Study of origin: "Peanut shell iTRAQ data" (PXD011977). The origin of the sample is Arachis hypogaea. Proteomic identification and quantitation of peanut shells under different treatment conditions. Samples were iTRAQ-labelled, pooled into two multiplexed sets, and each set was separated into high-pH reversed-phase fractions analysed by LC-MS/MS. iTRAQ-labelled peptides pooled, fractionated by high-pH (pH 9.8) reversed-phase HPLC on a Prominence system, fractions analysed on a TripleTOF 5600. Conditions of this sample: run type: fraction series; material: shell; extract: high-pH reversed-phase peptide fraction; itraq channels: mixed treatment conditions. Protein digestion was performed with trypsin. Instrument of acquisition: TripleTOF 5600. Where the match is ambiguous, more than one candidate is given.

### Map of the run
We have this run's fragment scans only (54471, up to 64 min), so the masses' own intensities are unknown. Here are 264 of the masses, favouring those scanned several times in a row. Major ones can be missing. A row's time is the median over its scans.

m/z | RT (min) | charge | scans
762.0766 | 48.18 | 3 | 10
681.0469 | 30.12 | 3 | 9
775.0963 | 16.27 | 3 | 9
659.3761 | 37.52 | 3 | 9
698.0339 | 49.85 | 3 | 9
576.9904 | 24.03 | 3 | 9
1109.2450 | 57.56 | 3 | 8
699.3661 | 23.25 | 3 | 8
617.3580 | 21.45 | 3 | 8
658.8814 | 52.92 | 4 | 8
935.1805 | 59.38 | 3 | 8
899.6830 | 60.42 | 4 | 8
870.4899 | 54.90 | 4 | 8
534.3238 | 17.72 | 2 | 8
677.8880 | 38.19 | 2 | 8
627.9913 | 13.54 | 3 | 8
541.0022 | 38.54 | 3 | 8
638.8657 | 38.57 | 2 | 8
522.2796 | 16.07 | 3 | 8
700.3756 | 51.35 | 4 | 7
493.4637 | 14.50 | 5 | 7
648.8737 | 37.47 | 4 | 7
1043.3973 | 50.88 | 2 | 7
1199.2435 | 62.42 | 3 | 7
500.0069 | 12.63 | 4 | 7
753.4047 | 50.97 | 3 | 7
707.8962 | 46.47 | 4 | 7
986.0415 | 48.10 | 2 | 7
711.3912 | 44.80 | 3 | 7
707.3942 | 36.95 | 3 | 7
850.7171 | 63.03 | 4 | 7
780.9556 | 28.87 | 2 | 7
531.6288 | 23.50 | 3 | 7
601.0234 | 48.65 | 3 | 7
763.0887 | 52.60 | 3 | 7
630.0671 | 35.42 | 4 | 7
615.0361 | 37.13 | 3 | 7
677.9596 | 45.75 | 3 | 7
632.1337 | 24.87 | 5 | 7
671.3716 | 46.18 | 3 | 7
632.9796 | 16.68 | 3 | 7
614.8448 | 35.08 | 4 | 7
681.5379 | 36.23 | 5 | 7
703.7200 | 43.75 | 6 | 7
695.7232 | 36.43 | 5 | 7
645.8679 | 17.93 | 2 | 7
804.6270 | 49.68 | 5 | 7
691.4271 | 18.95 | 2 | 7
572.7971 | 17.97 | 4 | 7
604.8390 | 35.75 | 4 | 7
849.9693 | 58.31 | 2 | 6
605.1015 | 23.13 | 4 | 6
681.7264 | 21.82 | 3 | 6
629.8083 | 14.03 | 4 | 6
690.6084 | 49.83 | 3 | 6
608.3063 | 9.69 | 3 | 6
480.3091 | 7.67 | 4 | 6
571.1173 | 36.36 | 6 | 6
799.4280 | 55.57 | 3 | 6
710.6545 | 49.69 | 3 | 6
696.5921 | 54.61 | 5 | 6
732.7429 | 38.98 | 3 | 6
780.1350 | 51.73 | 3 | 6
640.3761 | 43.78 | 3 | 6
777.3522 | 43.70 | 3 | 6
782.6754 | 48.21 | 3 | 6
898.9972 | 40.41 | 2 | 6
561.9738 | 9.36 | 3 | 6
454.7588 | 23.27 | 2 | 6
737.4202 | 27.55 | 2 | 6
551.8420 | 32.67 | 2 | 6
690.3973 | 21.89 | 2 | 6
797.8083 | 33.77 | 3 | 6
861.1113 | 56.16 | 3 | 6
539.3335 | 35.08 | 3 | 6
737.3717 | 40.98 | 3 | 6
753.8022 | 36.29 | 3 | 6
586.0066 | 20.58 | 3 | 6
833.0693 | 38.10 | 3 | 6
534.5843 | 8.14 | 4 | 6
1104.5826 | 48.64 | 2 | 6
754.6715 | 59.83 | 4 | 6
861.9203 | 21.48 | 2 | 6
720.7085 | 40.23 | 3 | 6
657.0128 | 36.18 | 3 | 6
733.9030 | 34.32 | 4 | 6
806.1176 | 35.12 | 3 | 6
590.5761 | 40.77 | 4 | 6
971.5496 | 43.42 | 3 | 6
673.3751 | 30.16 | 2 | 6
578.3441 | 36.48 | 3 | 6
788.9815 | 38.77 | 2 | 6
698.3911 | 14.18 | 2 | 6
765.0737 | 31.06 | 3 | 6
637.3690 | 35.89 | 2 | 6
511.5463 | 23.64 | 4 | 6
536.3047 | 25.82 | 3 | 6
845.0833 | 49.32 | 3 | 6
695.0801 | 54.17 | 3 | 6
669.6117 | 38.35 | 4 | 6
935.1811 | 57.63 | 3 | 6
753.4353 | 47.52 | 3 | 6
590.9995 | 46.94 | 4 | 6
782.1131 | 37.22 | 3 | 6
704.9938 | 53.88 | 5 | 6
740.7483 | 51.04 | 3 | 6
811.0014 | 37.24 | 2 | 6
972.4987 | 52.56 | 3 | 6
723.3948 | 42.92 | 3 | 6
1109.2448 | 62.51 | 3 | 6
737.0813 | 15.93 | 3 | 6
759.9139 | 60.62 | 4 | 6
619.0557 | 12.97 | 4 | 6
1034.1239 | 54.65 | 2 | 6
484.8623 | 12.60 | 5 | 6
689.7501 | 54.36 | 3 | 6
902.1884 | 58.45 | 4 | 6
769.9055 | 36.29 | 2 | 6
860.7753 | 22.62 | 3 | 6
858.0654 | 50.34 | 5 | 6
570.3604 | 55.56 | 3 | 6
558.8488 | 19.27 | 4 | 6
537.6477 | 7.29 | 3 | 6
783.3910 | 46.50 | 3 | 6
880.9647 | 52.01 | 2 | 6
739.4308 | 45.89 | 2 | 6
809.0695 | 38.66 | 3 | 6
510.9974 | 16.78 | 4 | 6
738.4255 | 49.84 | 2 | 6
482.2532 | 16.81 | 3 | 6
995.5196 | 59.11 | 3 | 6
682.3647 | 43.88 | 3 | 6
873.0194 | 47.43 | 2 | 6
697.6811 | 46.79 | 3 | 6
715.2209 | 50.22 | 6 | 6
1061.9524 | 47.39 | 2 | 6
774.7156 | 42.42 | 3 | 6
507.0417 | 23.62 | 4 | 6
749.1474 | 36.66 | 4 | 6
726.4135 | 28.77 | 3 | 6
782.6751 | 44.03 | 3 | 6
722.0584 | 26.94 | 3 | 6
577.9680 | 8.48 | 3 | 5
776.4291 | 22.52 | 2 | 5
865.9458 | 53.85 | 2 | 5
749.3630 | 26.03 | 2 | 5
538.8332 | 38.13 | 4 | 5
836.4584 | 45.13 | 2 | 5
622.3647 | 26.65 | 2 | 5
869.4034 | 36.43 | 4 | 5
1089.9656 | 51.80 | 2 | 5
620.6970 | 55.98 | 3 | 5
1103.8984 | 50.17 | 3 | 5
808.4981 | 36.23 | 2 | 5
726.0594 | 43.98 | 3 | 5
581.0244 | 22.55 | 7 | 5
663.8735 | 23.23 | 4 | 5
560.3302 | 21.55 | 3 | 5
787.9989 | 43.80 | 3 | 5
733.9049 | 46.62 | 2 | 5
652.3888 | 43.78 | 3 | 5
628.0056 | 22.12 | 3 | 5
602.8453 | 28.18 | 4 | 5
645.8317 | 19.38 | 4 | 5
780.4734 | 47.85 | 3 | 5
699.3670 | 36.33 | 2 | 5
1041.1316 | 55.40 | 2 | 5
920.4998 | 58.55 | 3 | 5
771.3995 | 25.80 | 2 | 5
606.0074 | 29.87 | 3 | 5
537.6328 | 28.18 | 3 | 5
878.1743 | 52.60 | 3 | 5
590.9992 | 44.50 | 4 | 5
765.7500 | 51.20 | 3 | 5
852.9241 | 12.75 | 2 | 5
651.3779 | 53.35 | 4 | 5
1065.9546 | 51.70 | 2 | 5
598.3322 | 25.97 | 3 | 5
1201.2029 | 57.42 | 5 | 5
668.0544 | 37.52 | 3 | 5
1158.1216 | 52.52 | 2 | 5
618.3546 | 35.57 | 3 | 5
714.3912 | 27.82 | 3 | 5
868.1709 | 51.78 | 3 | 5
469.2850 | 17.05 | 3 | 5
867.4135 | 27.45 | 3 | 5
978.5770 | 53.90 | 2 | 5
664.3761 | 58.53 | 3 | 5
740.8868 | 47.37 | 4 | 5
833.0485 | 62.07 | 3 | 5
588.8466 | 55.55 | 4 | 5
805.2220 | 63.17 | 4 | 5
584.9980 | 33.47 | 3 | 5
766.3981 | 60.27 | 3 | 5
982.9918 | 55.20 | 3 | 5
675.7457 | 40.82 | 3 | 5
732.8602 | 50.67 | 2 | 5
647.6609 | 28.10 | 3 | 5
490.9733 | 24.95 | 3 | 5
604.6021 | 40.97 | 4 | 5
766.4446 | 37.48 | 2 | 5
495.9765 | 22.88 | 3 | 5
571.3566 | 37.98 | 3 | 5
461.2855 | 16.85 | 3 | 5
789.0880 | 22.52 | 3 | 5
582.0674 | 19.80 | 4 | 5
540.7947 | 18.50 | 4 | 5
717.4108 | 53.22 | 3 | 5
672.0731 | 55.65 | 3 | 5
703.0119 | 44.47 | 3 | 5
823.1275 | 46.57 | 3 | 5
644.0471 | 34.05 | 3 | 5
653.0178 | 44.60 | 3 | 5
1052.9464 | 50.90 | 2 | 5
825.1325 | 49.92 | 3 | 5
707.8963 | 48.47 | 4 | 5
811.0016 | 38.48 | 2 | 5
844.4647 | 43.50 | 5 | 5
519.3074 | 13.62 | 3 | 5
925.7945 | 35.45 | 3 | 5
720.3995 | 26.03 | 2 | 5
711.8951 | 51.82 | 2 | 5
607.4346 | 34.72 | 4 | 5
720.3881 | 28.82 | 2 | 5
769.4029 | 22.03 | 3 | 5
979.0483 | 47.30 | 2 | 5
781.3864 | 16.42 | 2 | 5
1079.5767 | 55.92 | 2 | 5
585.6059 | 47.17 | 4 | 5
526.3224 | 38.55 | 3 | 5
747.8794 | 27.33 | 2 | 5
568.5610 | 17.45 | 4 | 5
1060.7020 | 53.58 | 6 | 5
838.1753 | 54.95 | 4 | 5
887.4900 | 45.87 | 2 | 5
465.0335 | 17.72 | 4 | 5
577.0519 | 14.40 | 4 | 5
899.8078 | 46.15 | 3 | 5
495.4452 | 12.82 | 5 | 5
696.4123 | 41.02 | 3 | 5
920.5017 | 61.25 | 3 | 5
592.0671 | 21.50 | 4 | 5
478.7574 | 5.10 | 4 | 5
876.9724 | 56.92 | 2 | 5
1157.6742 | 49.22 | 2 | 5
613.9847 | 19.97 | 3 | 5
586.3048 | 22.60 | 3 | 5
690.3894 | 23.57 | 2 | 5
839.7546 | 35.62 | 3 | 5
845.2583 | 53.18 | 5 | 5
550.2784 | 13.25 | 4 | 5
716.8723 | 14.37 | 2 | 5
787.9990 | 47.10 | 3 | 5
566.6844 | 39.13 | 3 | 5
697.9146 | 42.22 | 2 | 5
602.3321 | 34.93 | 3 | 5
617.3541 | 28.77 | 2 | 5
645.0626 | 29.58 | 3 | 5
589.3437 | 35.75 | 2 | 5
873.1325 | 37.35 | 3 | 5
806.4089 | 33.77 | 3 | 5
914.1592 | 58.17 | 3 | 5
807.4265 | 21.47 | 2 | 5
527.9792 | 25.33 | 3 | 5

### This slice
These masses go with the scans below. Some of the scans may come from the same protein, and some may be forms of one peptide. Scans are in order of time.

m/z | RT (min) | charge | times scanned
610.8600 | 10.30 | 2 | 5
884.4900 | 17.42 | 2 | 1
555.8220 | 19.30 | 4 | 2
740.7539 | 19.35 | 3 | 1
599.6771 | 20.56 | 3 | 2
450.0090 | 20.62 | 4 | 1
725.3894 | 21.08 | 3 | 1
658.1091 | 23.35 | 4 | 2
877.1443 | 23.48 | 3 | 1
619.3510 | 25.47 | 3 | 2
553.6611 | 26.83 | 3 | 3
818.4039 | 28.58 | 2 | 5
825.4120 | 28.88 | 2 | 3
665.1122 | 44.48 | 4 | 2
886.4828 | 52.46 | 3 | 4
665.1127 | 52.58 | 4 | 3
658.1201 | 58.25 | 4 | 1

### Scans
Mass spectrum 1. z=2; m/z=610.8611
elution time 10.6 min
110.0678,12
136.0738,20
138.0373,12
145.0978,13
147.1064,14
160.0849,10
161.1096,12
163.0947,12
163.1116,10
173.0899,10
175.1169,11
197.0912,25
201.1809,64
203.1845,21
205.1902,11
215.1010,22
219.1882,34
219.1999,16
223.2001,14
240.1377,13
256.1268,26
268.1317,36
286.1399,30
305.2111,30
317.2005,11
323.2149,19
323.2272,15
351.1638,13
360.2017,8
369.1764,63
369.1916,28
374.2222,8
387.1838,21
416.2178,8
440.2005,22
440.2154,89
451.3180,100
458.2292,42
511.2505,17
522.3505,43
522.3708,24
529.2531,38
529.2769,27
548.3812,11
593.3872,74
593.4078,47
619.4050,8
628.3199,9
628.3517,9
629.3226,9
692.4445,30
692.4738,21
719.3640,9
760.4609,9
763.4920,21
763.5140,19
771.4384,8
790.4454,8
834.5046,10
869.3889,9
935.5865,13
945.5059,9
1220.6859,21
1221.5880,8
Best hit: (ac)-ATATAAVAAK(itraq8)
Match confidence: secure, 99%
Protein: Single-stranded DNA binding protein Ssb-like OB fold domain-containing protein (Ahy_A03g015201, A0A445DZZ3)
Fragment ions:
145.0978 → internal TA-CO
173.0899 → internal TA
197.0912 → b2-H2O+
215.1010 → b2+
268.1317 → b3-H2O+
286.1399 → b3+
305.2111 → tag ion
369.1764 → b4-H2O+
387.1838 → b4+
440.2154 → b5-H2O+
451.3180 → y1+
458.2292 → b5+
511.2505 → b6-H2O+
522.3505 → y2+
529.2531 → b6+
593.3872 → y3+
628.3199 → b7+
692.4738 → y4+
763.4920 → y5+
935.5865 → y7+

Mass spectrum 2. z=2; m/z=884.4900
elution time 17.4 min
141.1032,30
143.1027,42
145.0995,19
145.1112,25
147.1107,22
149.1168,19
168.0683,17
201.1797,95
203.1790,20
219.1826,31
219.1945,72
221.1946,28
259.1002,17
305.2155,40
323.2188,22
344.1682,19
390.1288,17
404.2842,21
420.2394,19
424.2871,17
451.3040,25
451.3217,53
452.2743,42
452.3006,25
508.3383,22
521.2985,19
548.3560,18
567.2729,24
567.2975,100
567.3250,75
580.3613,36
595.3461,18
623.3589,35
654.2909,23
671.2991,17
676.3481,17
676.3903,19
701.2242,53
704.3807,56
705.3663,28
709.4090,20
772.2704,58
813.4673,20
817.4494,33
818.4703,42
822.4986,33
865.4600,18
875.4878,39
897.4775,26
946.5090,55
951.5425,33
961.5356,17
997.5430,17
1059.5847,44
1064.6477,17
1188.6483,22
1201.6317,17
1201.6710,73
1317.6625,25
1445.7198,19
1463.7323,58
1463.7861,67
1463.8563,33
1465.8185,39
Best hit: (itraq8)-FDHIELEEK(itraq8)
Match confidence: secure, 99%
Protein: Uncharacterized protein (Ahy_A07g037359, A0A445CIH8)
Fragment ions:
305.2155 → tag ion
424.2871 → a1+
451.3217 → y1+
452.2743 → b1+
521.2985 → b6-H2O++
567.2975 → b2+
580.3613 → y2+
704.3807 → b3+
709.4090 → y3+
817.4494 → b4+
822.4986 → y4+
875.4878 → precursor-H2O++
946.5090 → b5+
951.5425 → y5+
1059.5847 → b6+
1188.6483 → b7+
1201.6710 → y7+
1317.6625 → b8+

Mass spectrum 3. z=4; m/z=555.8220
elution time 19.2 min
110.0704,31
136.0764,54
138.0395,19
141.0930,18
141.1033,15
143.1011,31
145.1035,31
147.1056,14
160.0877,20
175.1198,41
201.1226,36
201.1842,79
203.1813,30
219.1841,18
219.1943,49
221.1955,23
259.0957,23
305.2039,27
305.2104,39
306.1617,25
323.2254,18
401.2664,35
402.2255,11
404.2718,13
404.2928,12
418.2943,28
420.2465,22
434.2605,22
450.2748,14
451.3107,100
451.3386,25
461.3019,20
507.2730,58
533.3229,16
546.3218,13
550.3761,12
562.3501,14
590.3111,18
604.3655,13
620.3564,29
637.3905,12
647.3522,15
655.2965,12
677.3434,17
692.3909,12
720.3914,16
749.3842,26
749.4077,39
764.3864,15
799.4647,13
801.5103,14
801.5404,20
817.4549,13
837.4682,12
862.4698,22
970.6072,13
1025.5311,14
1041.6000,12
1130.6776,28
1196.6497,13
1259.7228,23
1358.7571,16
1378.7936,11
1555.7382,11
Best hit: (itraq8)-SDLEIVEVTEPPK(itraq8)R
Match confidence: secure, 99%
Protein: Electron transfer flavoprotein alpha/beta-subunit N-terminal domain-containing protein (Ahy_B09g098079, A0A444XQN2)
Fragment ions:
175.1198 → y1+
305.2104 → tag ion
401.2664 → y4++
507.2730 → b2+
620.3564 → b3+
749.4077 → b4+
801.5103 → y4+
862.4698 → b5+
1130.6776 → y7+
1259.7228 → y8+

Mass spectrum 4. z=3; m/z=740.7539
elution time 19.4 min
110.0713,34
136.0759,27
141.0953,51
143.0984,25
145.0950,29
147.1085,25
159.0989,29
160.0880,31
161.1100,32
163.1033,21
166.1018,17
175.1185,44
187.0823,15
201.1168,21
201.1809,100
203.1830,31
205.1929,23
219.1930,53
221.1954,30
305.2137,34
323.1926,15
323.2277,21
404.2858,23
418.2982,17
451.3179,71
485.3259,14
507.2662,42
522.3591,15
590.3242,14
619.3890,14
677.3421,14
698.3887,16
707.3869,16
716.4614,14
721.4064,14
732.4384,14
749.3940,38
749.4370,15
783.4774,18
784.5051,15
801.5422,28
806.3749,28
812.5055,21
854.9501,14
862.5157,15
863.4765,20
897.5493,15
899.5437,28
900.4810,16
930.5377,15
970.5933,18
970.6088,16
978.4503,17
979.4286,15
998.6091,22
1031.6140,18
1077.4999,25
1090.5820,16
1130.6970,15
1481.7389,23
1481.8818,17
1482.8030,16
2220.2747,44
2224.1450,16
Same neutral mass as scan 3, in a different charge state and at about the same time. The peaks in common include scan 3's b2+, b4+, y1+ and y7+.
Best hit: (itraq8)-SDLEIVEVTEPPK(itraq8)R
Match confidence: probable, 90%
Protein: Electron transfer flavoprotein alpha/beta-subunit N-terminal domain-containing protein (Ahy_B09g098079, A0A444XQN2)
Fragment ions:
175.1185 → y1+
305.2137 → tag ion
507.2662 → b2+
749.3940 → b4+
784.5051 → y4-NH3+
1031.6140 → y6+
1090.5820 → b7+
1130.6970 → y7+

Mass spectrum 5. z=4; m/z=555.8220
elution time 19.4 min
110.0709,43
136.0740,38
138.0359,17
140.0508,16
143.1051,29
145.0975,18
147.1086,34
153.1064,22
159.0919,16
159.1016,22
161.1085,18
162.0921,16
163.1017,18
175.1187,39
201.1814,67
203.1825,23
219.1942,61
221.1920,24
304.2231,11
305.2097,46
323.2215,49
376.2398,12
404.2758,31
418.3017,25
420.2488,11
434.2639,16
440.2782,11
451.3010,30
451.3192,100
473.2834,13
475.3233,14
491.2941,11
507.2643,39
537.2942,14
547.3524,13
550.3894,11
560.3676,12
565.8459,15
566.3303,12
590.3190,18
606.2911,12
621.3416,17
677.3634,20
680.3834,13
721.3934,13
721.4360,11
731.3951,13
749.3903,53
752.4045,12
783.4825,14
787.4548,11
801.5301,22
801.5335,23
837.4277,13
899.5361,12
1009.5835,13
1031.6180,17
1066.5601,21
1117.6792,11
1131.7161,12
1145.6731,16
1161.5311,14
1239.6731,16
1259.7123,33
Same precursor as scan 3 and at about the same time. Shared peaks include that scan's b2+, b4+, y1+ and y8+.
Best hit: (itraq8)-SDLEIVEVTEPPK(itraq8)R
Match confidence: secure, 98%
Protein: Electron transfer flavoprotein alpha/beta-subunit N-terminal domain-containing protein (Ahy_B09g098079, A0A444XQN2)
Fragment ions:
175.1187 → y1+
305.2097 → tag ion
491.2941 → y10+++
507.2643 → b2+
565.8459 → y7++
731.3951 → b4-H2O+
749.3903 → b4+
801.5301 → y4+
1031.6180 → y6+
1259.7123 → y8+

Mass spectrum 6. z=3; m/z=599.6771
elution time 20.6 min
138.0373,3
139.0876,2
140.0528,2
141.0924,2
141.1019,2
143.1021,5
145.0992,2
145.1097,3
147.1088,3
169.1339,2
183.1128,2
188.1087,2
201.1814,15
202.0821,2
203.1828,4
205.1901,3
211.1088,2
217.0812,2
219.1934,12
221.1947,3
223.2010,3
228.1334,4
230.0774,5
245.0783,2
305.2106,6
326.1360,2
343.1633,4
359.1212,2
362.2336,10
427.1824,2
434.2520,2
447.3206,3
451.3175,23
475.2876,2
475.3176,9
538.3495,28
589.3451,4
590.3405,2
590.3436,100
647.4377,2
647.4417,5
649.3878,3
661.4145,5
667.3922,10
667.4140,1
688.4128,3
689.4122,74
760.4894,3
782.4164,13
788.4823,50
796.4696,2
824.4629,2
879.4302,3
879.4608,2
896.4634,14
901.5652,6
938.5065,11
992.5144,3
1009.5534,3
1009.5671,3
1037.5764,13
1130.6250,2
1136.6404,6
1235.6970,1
Best hit: (itraq8)-GIDVVLNDESK(itraq8)
Match confidence: secure, 99%
Protein: Uncharacterized protein (Ahy_A07g037359, A0A445CIH8)
Fragment ions:
202.0821 → internal ND-CO
217.0812 → internal ES
228.1334 → internal LN
230.0774 → internal ND
245.0783 → internal DE
305.2106 → tag ion
343.1633 → internal LND
359.1212 → internal NDE
362.2336 → b1+
447.3206 → a2+
451.3175 → y1+
475.3176 → b2+
538.3495 → y2+
590.3436 → b3+
649.3878 → y3-H2O+
661.4145 → a4+
667.3922 → y3+
689.4122 → b4+
760.4894 → a5+
782.4164 → y4+
788.4823 → b5+
879.4302 → y5-NH3+
896.4634 → y5+
901.5652 → b6+
992.5144 → y6-NH3+
1009.5534 → y6+
1130.6250 → b8+

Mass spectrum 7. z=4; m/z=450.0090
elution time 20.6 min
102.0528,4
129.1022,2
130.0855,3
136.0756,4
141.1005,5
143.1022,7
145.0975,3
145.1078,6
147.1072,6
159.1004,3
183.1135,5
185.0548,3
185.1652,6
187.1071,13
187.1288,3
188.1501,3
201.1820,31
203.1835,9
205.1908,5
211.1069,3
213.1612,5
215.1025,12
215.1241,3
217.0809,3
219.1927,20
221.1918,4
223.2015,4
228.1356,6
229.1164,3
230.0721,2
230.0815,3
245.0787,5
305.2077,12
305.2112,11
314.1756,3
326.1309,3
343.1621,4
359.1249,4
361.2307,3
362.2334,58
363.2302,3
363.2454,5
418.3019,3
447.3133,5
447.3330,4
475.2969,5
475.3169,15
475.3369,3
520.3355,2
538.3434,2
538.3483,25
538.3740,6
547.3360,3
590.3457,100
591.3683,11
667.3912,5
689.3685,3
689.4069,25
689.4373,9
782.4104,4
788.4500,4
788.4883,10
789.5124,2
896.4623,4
Same neutral mass as scan 6, in a different charge state and at about the same time. The peaks in common include that scan's b2+, b3+, b4+, b5+, y2+, y3+, y4+ and y5+.
Best hit: (itraq8)-GIDVVLNDESK(itraq8)
Match confidence: secure, 99%
Protein: Uncharacterized protein (Ahy_A07g037359, A0A445CIH8)
Fragment ions:
185.1652 → internal VL-CO
187.1071 → internal DV-CO
213.1612 → internal VL
215.1025 → internal DV
217.0809 → internal ES
228.1356 → internal LN
229.1164 → internal ID
305.2112 → tag ion
343.1621 → internal LND
362.2334 → b1+
475.3169 → b2+
520.3355 → y2-H2O+
538.3483 → y2+
590.3457 → b3+
667.3912 → y3+
689.4069 → b4+
782.4104 → y4+
788.4883 → b5+
896.4623 → y5+

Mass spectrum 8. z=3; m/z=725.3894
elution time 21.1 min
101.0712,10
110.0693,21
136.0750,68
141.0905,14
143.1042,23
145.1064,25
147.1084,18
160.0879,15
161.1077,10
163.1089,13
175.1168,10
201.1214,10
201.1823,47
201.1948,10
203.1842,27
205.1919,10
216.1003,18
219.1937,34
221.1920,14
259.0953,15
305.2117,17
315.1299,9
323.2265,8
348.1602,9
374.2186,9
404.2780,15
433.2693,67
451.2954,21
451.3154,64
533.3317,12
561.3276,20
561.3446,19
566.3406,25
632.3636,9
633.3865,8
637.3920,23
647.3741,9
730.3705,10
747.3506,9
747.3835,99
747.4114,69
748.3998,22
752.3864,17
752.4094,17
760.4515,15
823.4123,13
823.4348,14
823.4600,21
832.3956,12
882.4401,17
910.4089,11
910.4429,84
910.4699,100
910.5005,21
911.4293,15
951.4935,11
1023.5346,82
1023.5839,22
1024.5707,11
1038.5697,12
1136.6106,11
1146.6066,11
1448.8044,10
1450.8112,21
Best hit: (itraq8)-QQADYIISQADADK(itraq8)
Match confidence: secure, 99%
Protein: Calumenin (Ahy_B09g099646, A0A444XUA9)
Fragment ions:
101.0712 → immonium Q
136.0750 → immonium Y
201.1214 → internal IS
305.2117 → tag ion
315.1299 → internal QAD
433.2693 → b1+
451.3154 → y1+
533.3317 → a2+
561.3276 → b2+
566.3406 → y2+
632.3636 → b3+
637.3920 → y3+
730.3705 → b4-NH3+
747.3835 → b4+
752.4094 → y4+
823.4348 → y5+
910.4699 → b5+
951.4935 → y6+
1023.5346 → b6+
1136.6106 → b7+

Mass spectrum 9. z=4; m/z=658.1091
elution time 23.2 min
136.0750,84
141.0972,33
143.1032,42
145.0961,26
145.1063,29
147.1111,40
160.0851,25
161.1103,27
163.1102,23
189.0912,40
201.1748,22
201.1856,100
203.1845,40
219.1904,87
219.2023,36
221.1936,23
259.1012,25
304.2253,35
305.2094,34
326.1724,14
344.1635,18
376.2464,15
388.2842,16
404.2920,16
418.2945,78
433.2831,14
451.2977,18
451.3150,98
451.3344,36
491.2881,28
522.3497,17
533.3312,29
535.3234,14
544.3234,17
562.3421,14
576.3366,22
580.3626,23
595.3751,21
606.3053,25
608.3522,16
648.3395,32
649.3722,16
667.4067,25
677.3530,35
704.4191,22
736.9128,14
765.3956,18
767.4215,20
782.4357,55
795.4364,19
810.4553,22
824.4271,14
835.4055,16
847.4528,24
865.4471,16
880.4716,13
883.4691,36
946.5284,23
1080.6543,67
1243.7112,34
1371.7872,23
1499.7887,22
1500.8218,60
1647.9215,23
Best hit: (itraq8)-LN(deam)DK(itraq8)YQEFVTDSEK(itraq8)
Match confidence: secure, 98%
Protein: Uncharacterized protein (Ahy_A07g037359, A0A445CIH8)
Fragment ions:
136.0750 → immonium Y
418.2945 → b1+
451.3150 → y1+
533.3312 → b2+
562.3421 → y2-H2O+
580.3626 → y2+
648.3395 → b3+
649.3722 → y3-H2O+
765.3956 → y4-NH3+
865.4471 → y5-H2O+
883.4691 → y5+
1080.6543 → b4+
1243.7112 → b5+
1371.7872 → b6+
1500.8218 → b7+

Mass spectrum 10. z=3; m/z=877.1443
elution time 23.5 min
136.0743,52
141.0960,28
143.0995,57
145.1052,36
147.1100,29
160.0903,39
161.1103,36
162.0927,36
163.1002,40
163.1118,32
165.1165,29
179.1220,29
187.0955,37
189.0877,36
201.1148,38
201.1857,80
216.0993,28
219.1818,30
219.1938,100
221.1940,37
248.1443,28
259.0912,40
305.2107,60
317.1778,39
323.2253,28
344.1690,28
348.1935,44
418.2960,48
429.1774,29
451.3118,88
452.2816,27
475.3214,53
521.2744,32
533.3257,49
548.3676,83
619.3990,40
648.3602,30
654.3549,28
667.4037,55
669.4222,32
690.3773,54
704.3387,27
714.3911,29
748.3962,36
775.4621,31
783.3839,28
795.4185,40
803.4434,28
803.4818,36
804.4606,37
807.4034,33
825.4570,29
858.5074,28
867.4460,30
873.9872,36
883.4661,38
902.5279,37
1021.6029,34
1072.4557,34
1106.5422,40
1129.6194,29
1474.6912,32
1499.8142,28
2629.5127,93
Same neutral mass as scan 9, in a different charge state and at about the same time. The peaks in common include that scan's b1+, b2+, y1+ and y5+.
Best hit: (itraq8)-LN(deam)DK(itraq8)YQEFVTDSEK(itraq8)
Match confidence: secure, 99%
Protein: Uncharacterized protein (Ahy_A07g037359, A0A445CIH8)
Fragment ions:
136.0743 → immonium Y
418.2960 → b1+
451.3118 → y1+
533.3257 → b2+
648.3602 → b3+
667.4037 → y3+
873.9872 → b9++
883.4661 → y5+
1129.6194 → y7+

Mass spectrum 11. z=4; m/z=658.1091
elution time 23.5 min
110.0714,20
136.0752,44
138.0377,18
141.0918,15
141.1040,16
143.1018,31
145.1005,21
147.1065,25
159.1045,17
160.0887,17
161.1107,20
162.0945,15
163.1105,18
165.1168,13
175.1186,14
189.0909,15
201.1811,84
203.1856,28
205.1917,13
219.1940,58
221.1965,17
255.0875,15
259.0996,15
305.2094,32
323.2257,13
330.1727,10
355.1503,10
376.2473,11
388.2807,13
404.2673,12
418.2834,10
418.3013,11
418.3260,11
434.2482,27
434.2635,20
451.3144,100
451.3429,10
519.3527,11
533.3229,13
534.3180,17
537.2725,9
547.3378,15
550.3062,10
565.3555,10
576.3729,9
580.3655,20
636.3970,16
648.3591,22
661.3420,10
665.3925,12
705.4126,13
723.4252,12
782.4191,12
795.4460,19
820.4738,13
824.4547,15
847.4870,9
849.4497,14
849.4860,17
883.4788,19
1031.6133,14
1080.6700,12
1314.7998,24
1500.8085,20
Same precursor as scan 9 and at about the same time. Recurring here: that scan's b1+, b2+, b4+, b7+, y1+, y2+ and y5+.
Best hit: (itraq8)-LN(deam)DK(itraq8)YQEFVTDSEK(itraq8)
Match confidence: secure, 98%
Protein: Uncharacterized protein (Ahy_A07g037359, A0A445CIH8)
Fragment ions:
136.0752 → immonium Y
418.3013 → b1+
451.3144 → y1+
533.3229 → b2+
580.3655 → y2+
648.3591 → b3+
782.4191 → y4+
824.4547 → b8++
883.4788 → y5+
1080.6700 → b4+
1500.8085 → b7+

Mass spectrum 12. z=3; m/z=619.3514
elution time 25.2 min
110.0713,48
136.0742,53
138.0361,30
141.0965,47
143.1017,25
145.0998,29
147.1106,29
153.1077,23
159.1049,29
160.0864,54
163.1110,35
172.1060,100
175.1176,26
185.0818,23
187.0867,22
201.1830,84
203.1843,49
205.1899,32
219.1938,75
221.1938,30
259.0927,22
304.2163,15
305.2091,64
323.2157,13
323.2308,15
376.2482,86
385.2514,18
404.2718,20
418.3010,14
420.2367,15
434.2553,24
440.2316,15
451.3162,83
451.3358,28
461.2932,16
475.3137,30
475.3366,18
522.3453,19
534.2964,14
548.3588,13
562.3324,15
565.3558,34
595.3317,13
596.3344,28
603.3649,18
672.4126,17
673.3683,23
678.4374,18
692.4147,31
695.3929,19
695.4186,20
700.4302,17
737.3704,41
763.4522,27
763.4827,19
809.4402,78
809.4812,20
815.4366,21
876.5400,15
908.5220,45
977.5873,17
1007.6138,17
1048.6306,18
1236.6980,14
Best hit: (itraq8)-AVM(ox)DAATIAGLHPLR
Match confidence: secure, 99%
Protein: Uncharacterized protein (Ahy_A07g037359, A0A445CIH8)
Fragment ions:
110.0713 → immonium H
175.1176 → y1+
305.2091 → tag ion
376.2482 → b1+
385.2514 → y3+
475.3137 → b2+
692.4147 → y6+
737.3704 → b4+
763.4522 → y7+
876.5400 → y8+
977.5873 → y9+
1048.6306 → y10+

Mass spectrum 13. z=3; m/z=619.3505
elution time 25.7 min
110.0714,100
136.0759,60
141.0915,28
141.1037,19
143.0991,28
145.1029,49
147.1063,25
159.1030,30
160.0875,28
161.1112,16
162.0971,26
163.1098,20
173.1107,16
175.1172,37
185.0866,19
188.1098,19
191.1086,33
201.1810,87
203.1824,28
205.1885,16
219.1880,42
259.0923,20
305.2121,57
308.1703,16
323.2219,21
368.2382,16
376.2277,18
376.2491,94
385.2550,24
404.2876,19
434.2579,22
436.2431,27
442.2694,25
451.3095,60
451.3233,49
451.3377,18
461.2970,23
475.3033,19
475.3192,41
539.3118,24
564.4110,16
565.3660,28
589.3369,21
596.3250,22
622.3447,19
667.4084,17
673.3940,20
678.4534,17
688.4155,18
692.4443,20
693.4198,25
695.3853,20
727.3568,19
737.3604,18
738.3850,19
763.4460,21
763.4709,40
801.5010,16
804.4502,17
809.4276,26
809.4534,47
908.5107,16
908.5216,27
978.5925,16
The same precursor as scan 12 and at about the same time. Recurring here: that scan's b1+, b2+, y1+, y3+ and y7+.
Best hit: (itraq8)-AVM(ox)DAATIAGLHPLR
Match confidence: probable, 90%
Protein: Uncharacterized protein (Ahy_A07g037359, A0A445CIH8)
Fragment ions:
110.0714 → immonium H
175.1172 → y1+
305.2121 → tag ion
376.2491 → b1+
385.2550 → y3+
475.3192 → b2+
622.3447 → b3+
763.4460 → y7+

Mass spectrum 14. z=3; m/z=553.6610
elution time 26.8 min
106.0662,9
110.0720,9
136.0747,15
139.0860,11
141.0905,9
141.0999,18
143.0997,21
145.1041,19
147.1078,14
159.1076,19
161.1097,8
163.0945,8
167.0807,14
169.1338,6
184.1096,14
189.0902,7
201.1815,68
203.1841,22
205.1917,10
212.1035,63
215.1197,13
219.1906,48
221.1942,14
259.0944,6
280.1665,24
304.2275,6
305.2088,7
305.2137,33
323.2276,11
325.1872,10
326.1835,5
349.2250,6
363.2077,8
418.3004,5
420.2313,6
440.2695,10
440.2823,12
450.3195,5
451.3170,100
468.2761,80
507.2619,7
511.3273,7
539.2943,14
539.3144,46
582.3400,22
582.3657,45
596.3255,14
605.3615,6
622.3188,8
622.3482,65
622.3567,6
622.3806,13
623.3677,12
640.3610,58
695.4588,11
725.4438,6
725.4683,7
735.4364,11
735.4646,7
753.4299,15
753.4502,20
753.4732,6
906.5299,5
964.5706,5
Best hit: (itraq8)-YATLPNIMK(itraq8)
Match confidence: secure, 99%
Protein: Electron transfer flavoprotein alpha/beta-subunit N-terminal domain-containing protein (Ahy_B09g098079, A0A444XQN2)
Fragment ions:
136.0747 → immonium Y
305.2137 → tag ion
325.1872 → internal LPN
440.2823 → a1+
451.3170 → y1+
468.2761 → b1+
511.3273 → a2+
539.3144 → b2+
582.3657 → y2+
622.3482 → b3-H2O+
640.3610 → b3+
735.4364 → b4-H2O+
753.4502 → b4+
906.5299 → y5+

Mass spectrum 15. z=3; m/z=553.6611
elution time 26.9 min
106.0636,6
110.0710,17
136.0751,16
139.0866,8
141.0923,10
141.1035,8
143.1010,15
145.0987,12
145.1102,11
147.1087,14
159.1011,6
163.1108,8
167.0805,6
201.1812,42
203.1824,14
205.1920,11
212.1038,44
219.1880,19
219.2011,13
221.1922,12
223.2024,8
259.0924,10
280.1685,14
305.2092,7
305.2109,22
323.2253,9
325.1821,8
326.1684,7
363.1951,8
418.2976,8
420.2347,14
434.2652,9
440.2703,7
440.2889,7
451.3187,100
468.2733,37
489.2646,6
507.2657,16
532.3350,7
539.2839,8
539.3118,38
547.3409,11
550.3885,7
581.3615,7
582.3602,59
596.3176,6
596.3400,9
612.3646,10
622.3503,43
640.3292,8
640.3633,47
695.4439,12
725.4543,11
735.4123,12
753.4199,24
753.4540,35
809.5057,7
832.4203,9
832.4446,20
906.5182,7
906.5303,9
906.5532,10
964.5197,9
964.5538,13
Same precursor as scan 14 and at about the same time. Recurring here: that scan's b1+, b2+, b3+, b4+, y1+, y2+ and y5+.
Best hit: (itraq8)-YATLPNIMK(itraq8)
Match confidence: secure, 99%
Protein: Electron transfer flavoprotein alpha/beta-subunit N-terminal domain-containing protein (Ahy_B09g098079, A0A444XQN2)
Fragment ions:
136.0751 → immonium Y
212.1038 → internal PN
305.2109 → tag ion
440.2889 → a1+
451.3187 → y1+
468.2733 → b1+
539.3118 → b2+
582.3602 → y2+
612.3646 → a3+
622.3503 → b3-H2O+
640.3633 → b3+
695.4439 → y3+
725.4543 → a4+
753.4540 → b4+
906.5303 → y5+
964.5538 → b6+

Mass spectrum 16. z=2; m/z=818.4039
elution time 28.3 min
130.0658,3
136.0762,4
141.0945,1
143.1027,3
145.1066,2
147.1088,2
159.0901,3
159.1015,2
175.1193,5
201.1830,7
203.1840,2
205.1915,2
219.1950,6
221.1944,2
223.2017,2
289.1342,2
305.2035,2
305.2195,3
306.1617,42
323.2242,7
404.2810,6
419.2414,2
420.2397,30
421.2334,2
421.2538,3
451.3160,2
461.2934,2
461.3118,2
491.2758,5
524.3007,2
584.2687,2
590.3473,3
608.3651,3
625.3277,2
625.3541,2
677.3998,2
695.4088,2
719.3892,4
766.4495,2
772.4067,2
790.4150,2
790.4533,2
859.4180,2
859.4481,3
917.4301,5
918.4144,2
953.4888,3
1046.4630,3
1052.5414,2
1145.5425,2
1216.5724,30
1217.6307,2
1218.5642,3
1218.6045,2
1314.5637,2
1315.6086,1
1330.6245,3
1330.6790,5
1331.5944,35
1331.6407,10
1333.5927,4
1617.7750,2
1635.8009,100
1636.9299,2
Best hit: (itraq8)-N(deam)AVEAYVYDMR
Match confidence: secure, 99%
Protein: Uncharacterized protein (Ahy_A07g037359, A0A445CIH8)
Fragment ions:
136.0762 → immonium Y
175.1193 → y1+
289.1342 → y2-NH3+
306.1617 → y2+
420.2397 → b1+
491.2758 → b2+
590.3473 → b3+
719.3892 → b4+
772.4067 → b5-H2O+
790.4150 → b5+
917.4301 → y7+
953.4888 → b6+
1046.4630 → y8+
1052.5414 → b7+
1145.5425 → y9+
1216.5724 → y10+
1330.6245 → b9+
1635.8009 → precursor+

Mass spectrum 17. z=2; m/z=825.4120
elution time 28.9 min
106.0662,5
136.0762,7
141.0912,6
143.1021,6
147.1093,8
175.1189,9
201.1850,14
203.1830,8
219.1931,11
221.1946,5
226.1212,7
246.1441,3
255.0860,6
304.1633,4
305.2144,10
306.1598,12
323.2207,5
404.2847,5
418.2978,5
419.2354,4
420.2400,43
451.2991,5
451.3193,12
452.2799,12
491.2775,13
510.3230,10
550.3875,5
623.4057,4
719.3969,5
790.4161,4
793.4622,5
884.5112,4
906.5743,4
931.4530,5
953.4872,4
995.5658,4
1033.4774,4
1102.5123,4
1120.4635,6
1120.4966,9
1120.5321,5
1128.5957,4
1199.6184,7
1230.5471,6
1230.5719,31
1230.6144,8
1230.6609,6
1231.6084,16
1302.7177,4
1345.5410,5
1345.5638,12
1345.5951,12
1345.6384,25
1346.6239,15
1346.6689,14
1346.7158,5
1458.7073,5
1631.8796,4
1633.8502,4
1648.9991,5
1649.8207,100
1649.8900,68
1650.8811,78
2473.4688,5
Best hit: (itraq8)-N(deam)AVEAYVYEMR
Match confidence: secure, 99%
Protein: a variant or close relative of Uncharacterized protein (Ahy_A07g037359, A0A445CIH8)
Fragment ions:
136.0762 → immonium Y
175.1189 → y1+
305.2144 → tag ion
306.1598 → y2+
420.2400 → b1+
491.2775 → b2+
953.4872 → b6+
1230.5719 → y10+
1649.8207 → precursor+

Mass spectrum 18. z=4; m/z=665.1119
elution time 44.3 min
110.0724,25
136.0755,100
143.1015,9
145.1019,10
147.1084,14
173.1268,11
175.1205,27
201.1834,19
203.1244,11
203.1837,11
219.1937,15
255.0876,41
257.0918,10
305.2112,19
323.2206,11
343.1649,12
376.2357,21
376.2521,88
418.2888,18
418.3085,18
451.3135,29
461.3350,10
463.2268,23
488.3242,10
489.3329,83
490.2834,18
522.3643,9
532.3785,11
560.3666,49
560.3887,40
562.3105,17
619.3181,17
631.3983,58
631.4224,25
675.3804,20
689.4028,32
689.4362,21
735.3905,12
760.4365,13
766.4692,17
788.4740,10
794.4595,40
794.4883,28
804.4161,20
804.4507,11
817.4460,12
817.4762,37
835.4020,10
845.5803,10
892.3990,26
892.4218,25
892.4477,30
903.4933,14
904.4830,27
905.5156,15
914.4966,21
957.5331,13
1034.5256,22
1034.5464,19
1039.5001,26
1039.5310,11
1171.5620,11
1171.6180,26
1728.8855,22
Best hit: (itraq8)-ALAEAGLTVENIHMVEIVGSGSR
Match confidence: secure, 99%
Protein: Uncharacterized protein (Ahy_A07g037359, A0A445CIH8)
Fragment ions:
110.0724 → immonium H
175.1205 → y1+
305.2112 → tag ion
376.2521 → b1+
461.3350 → a2+
463.2268 → y5+
489.3329 → b2+
532.3785 → a3+
560.3666 → b3+
675.3804 → y7+
689.4028 → b4+
760.4365 → b5+
804.4161 → y8+
817.4762 → b6+
903.4933 → y9+
1034.5256 → y10+
Probable co-eluting peptide: (itraq8)-ALAAYYFGSEEAMIR, charge 3, m/z 666.01; its peaks: y4+ 490.2834, y7+ 835.4020, y8+ 892.4218, b6+ 957.5331

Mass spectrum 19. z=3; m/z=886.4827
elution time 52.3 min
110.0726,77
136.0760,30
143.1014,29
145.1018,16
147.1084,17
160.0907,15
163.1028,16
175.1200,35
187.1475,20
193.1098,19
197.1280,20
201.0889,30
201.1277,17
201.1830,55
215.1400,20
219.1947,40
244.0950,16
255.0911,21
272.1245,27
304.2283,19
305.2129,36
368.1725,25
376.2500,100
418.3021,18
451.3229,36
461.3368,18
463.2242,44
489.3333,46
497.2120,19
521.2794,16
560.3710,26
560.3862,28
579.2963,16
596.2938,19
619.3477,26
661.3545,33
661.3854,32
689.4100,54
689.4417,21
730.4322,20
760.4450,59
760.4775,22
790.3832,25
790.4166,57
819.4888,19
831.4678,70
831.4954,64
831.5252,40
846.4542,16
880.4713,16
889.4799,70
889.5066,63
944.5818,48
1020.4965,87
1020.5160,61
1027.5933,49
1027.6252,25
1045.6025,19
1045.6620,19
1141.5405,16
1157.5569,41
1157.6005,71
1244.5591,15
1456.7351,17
Best hit: (itraq8)-ALAEAALTIENVHMVEVVGSGSR
Match confidence: secure, 99%
Protein: a variant or close relative of Uncharacterized protein (Ahy_A07g037359, A0A445CIH8)
Fragment ions:
110.0726 → immonium H
160.0907 → y3++
175.1200 → y1+
197.1280 → internal LT-H2O
201.0889 → internal AE
215.1400 → internal LT
244.0950 → internal EN
272.1245 → internal AEA
305.2129 → tag ion
368.1725 → internal VHM
376.2500 → b1+
461.3368 → a2+
463.2242 → y5+
489.3333 → b2+
560.3710 → b3+
579.2963 → y11++
661.3545 → y7+
689.4100 → b4+
760.4450 → b5+
790.4166 → y8+
831.4954 → b6+
880.4713 → precursor-H2O+++
889.4799 → y9+
944.5818 → b7+
1020.5160 → y10+
1027.5933 → b8-H2O+
1045.6025 → b8+
1157.5569 → y11+

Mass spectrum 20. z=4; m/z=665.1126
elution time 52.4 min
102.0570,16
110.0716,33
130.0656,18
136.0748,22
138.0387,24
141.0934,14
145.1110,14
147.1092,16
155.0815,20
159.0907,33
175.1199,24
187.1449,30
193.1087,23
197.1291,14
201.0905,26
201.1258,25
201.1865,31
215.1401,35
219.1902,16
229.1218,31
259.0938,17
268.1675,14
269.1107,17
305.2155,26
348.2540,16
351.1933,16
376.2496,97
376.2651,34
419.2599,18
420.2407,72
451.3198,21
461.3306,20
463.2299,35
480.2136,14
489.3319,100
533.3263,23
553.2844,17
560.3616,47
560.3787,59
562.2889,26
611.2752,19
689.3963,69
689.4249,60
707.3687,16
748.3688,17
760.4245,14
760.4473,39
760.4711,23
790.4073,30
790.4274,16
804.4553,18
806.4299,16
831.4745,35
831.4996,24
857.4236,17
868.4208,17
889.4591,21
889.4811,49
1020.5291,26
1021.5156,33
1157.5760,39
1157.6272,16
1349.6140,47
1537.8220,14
Same neutral mass as scan 19, at another charge and at about the same time. Recurring here: scan 19's b5+, b6+, y1+, y5+, y8+, y9+, y10+ and y11+.
Best hit: (itraq8)-ALAEAALTIENVHMVEVVGSGSR
Match confidence: secure, 99%
Protein: a variant or close relative of Uncharacterized protein (Ahy_A07g037359, A0A445CIH8)
Fragment ions:
102.0570 → immonium E
110.0716 → immonium H
175.1199 → y1+
305.2155 → tag ion
348.2540 → a1+
376.2496 → b1+
461.3306 → a2+
463.2299 → y5+
489.3319 → b2+
560.3787 → b3+
562.2889 → y6+
689.4249 → b4+
760.4473 → b5+
790.4073 → y8+
831.4996 → b6+
857.4236 → y16++
889.4811 → y9+
1020.5291 → y10+
1157.5760 → y11+

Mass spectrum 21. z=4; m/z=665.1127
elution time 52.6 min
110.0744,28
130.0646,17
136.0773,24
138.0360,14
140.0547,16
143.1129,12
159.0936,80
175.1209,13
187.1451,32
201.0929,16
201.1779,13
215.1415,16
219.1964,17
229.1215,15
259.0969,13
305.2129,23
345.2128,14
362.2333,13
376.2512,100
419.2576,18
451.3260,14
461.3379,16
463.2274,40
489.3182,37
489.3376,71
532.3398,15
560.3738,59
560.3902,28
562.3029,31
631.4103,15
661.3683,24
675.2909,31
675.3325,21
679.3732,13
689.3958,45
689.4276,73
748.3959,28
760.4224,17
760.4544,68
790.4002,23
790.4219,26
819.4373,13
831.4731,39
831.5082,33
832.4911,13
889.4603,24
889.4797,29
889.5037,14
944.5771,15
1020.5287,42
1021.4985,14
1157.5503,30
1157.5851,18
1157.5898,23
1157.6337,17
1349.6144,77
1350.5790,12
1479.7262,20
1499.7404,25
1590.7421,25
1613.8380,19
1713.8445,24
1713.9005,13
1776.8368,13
Same precursor as scan 20 and at about the same time. The peaks in common include scan 20's b6+, y1+, y5+, y6+, y8+, y9+, y10+ and y11+.
Best hit: (itraq8)-ALAEAALTIENVHMVEVVGSGSR
Match confidence: secure, 99%
Protein: a variant or close relative of Uncharacterized protein (Ahy_A07g037359, A0A445CIH8)
Fragment ions:
110.0744 → immonium H
175.1209 → y1+
305.2129 → tag ion
376.2512 → b1+
461.3379 → a2+
463.2274 → y5+
489.3376 → b2+
560.3738 → b3+
562.3029 → y6+
661.3683 → y7+
689.4276 → b4+
760.4544 → b5+
790.4002 → y8+
831.5082 → b6+
889.4797 → y9+
944.5771 → b7+
1020.5287 → y10+
1157.5851 → y11+
1499.7404 → y14+
1713.8445 → y16+

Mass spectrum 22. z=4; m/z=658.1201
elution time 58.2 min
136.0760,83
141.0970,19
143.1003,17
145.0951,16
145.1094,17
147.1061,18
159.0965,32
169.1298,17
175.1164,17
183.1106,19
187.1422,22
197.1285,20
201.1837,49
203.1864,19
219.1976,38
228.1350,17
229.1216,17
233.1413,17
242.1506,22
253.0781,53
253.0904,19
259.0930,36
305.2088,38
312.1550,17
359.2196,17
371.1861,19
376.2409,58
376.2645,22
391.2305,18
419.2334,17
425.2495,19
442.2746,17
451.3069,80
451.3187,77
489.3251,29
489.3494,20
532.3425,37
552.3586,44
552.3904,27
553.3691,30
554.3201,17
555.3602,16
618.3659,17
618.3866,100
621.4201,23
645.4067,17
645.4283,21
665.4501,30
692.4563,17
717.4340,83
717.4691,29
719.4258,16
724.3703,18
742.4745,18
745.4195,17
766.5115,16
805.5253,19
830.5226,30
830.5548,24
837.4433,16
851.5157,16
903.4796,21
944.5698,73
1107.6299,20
Best hit: (itraq8)-ALEVLNYLGALDDDGTLTK(itraq8)
Match confidence: secure, 99%
Protein: a variant or close relative of RNA helicase (Ahy_B07g086463, A0A444YA51)
Fragment ions:
136.0760 → immonium Y
242.1506 → internal LGA
305.2088 → tag ion
451.3187 → y1+
489.3251 → b2+
552.3586 → y2+
618.3866 → b3+
665.4501 → y3+
717.4340 → b4+
766.5115 → y4+
830.5226 → b5+
944.5698 → b6+
1107.6299 → b7+

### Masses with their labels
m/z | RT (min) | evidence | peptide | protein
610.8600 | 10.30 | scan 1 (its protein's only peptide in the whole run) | (ac)-ATATAAVAAK(itraq8) | Single-stranded DNA binding protein Ssb-like OB fold domain-containing protein (A0A445DZZ3) (rests on one peptide)
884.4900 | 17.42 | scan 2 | (itraq8)-FDHIELEEK(itraq8) | Uncharacterized protein (A0A445CIH8)
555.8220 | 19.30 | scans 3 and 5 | (itraq8)-SDLEIVEVTEPPK(itraq8)R | Electron transfer flavoprotein alpha/beta-subunit N-terminal domain-containing protein (A0A444XQN2)
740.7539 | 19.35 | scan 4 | (itraq8)-SDLEIVEVTEPPK(itraq8)R | Electron transfer flavoprotein alpha/beta-subunit N-terminal domain-containing protein (A0A444XQN2)
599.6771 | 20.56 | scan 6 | (itraq8)-GIDVVLNDESK(itraq8) | Uncharacterized protein (A0A445CIH8)
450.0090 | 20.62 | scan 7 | (itraq8)-GIDVVLNDESK(itraq8) | Uncharacterized protein (A0A445CIH8)
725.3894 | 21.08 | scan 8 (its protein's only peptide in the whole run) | (itraq8)-QQADYIISQADADK(itraq8) | Calumenin (A0A444XUA9) (rests on one peptide)
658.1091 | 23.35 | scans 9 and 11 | (itraq8)-LN(deam)DK(itraq8)YQEFVTDSEK(itraq8) | Uncharacterized protein (A0A445CIH8)
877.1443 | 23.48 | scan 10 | (itraq8)-LN(deam)DK(itraq8)YQEFVTDSEK(itraq8) | Uncharacterized protein (A0A445CIH8)
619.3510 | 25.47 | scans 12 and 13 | (itraq8)-AVM(ox)DAATIAGLHPLR | Uncharacterized protein (A0A445CIH8)
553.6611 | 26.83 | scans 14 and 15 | (itraq8)-YATLPNIMK(itraq8) | Electron transfer flavoprotein alpha/beta-subunit N-terminal domain-containing protein (A0A444XQN2)
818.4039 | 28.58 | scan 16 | (itraq8)-N(deam)AVEAYVYDMR | Uncharacterized protein (A0A445CIH8)
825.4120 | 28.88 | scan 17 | (itraq8)-N(deam)AVEAYVYEMR | a variant or close relative of Uncharacterized protein (A0A445CIH8)
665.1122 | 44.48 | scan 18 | (itraq8)-ALAEAGLTVENIHMVEIVGSGSR | Uncharacterized protein (A0A445CIH8)
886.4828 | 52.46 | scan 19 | (itraq8)-ALAEAALTIENVHMVEVVGSGSR | a variant or close relative of Uncharacterized protein (A0A445CIH8)
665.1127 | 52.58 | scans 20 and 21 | (itraq8)-ALAEAALTIENVHMVEVVGSGSR | a variant or close relative of Uncharacterized protein (A0A445CIH8)
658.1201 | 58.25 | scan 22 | (itraq8)-ALEVLNYLGALDDDGTLTK(itraq8) | a variant or close relative of RNA helicase (A0A444YA51)

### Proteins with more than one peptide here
- Scans 2, 6, 7, 9, 10, 11, 12, 13, 16, 17, 18, 19, 20 and 21: 8 peptides of Uncharacterized protein (Ahy_A07g037359, A0A445CIH8) or of its close relatives.
- Scans 3, 4, 5, 14 and 15: 2 peptides of Electron transfer flavoprotein alpha/beta-subunit N-terminal domain-containing protein (Ahy_B09g098079, A0A444XQN2). These scans cover residues 253-261 and 281-294 of its 317 residues.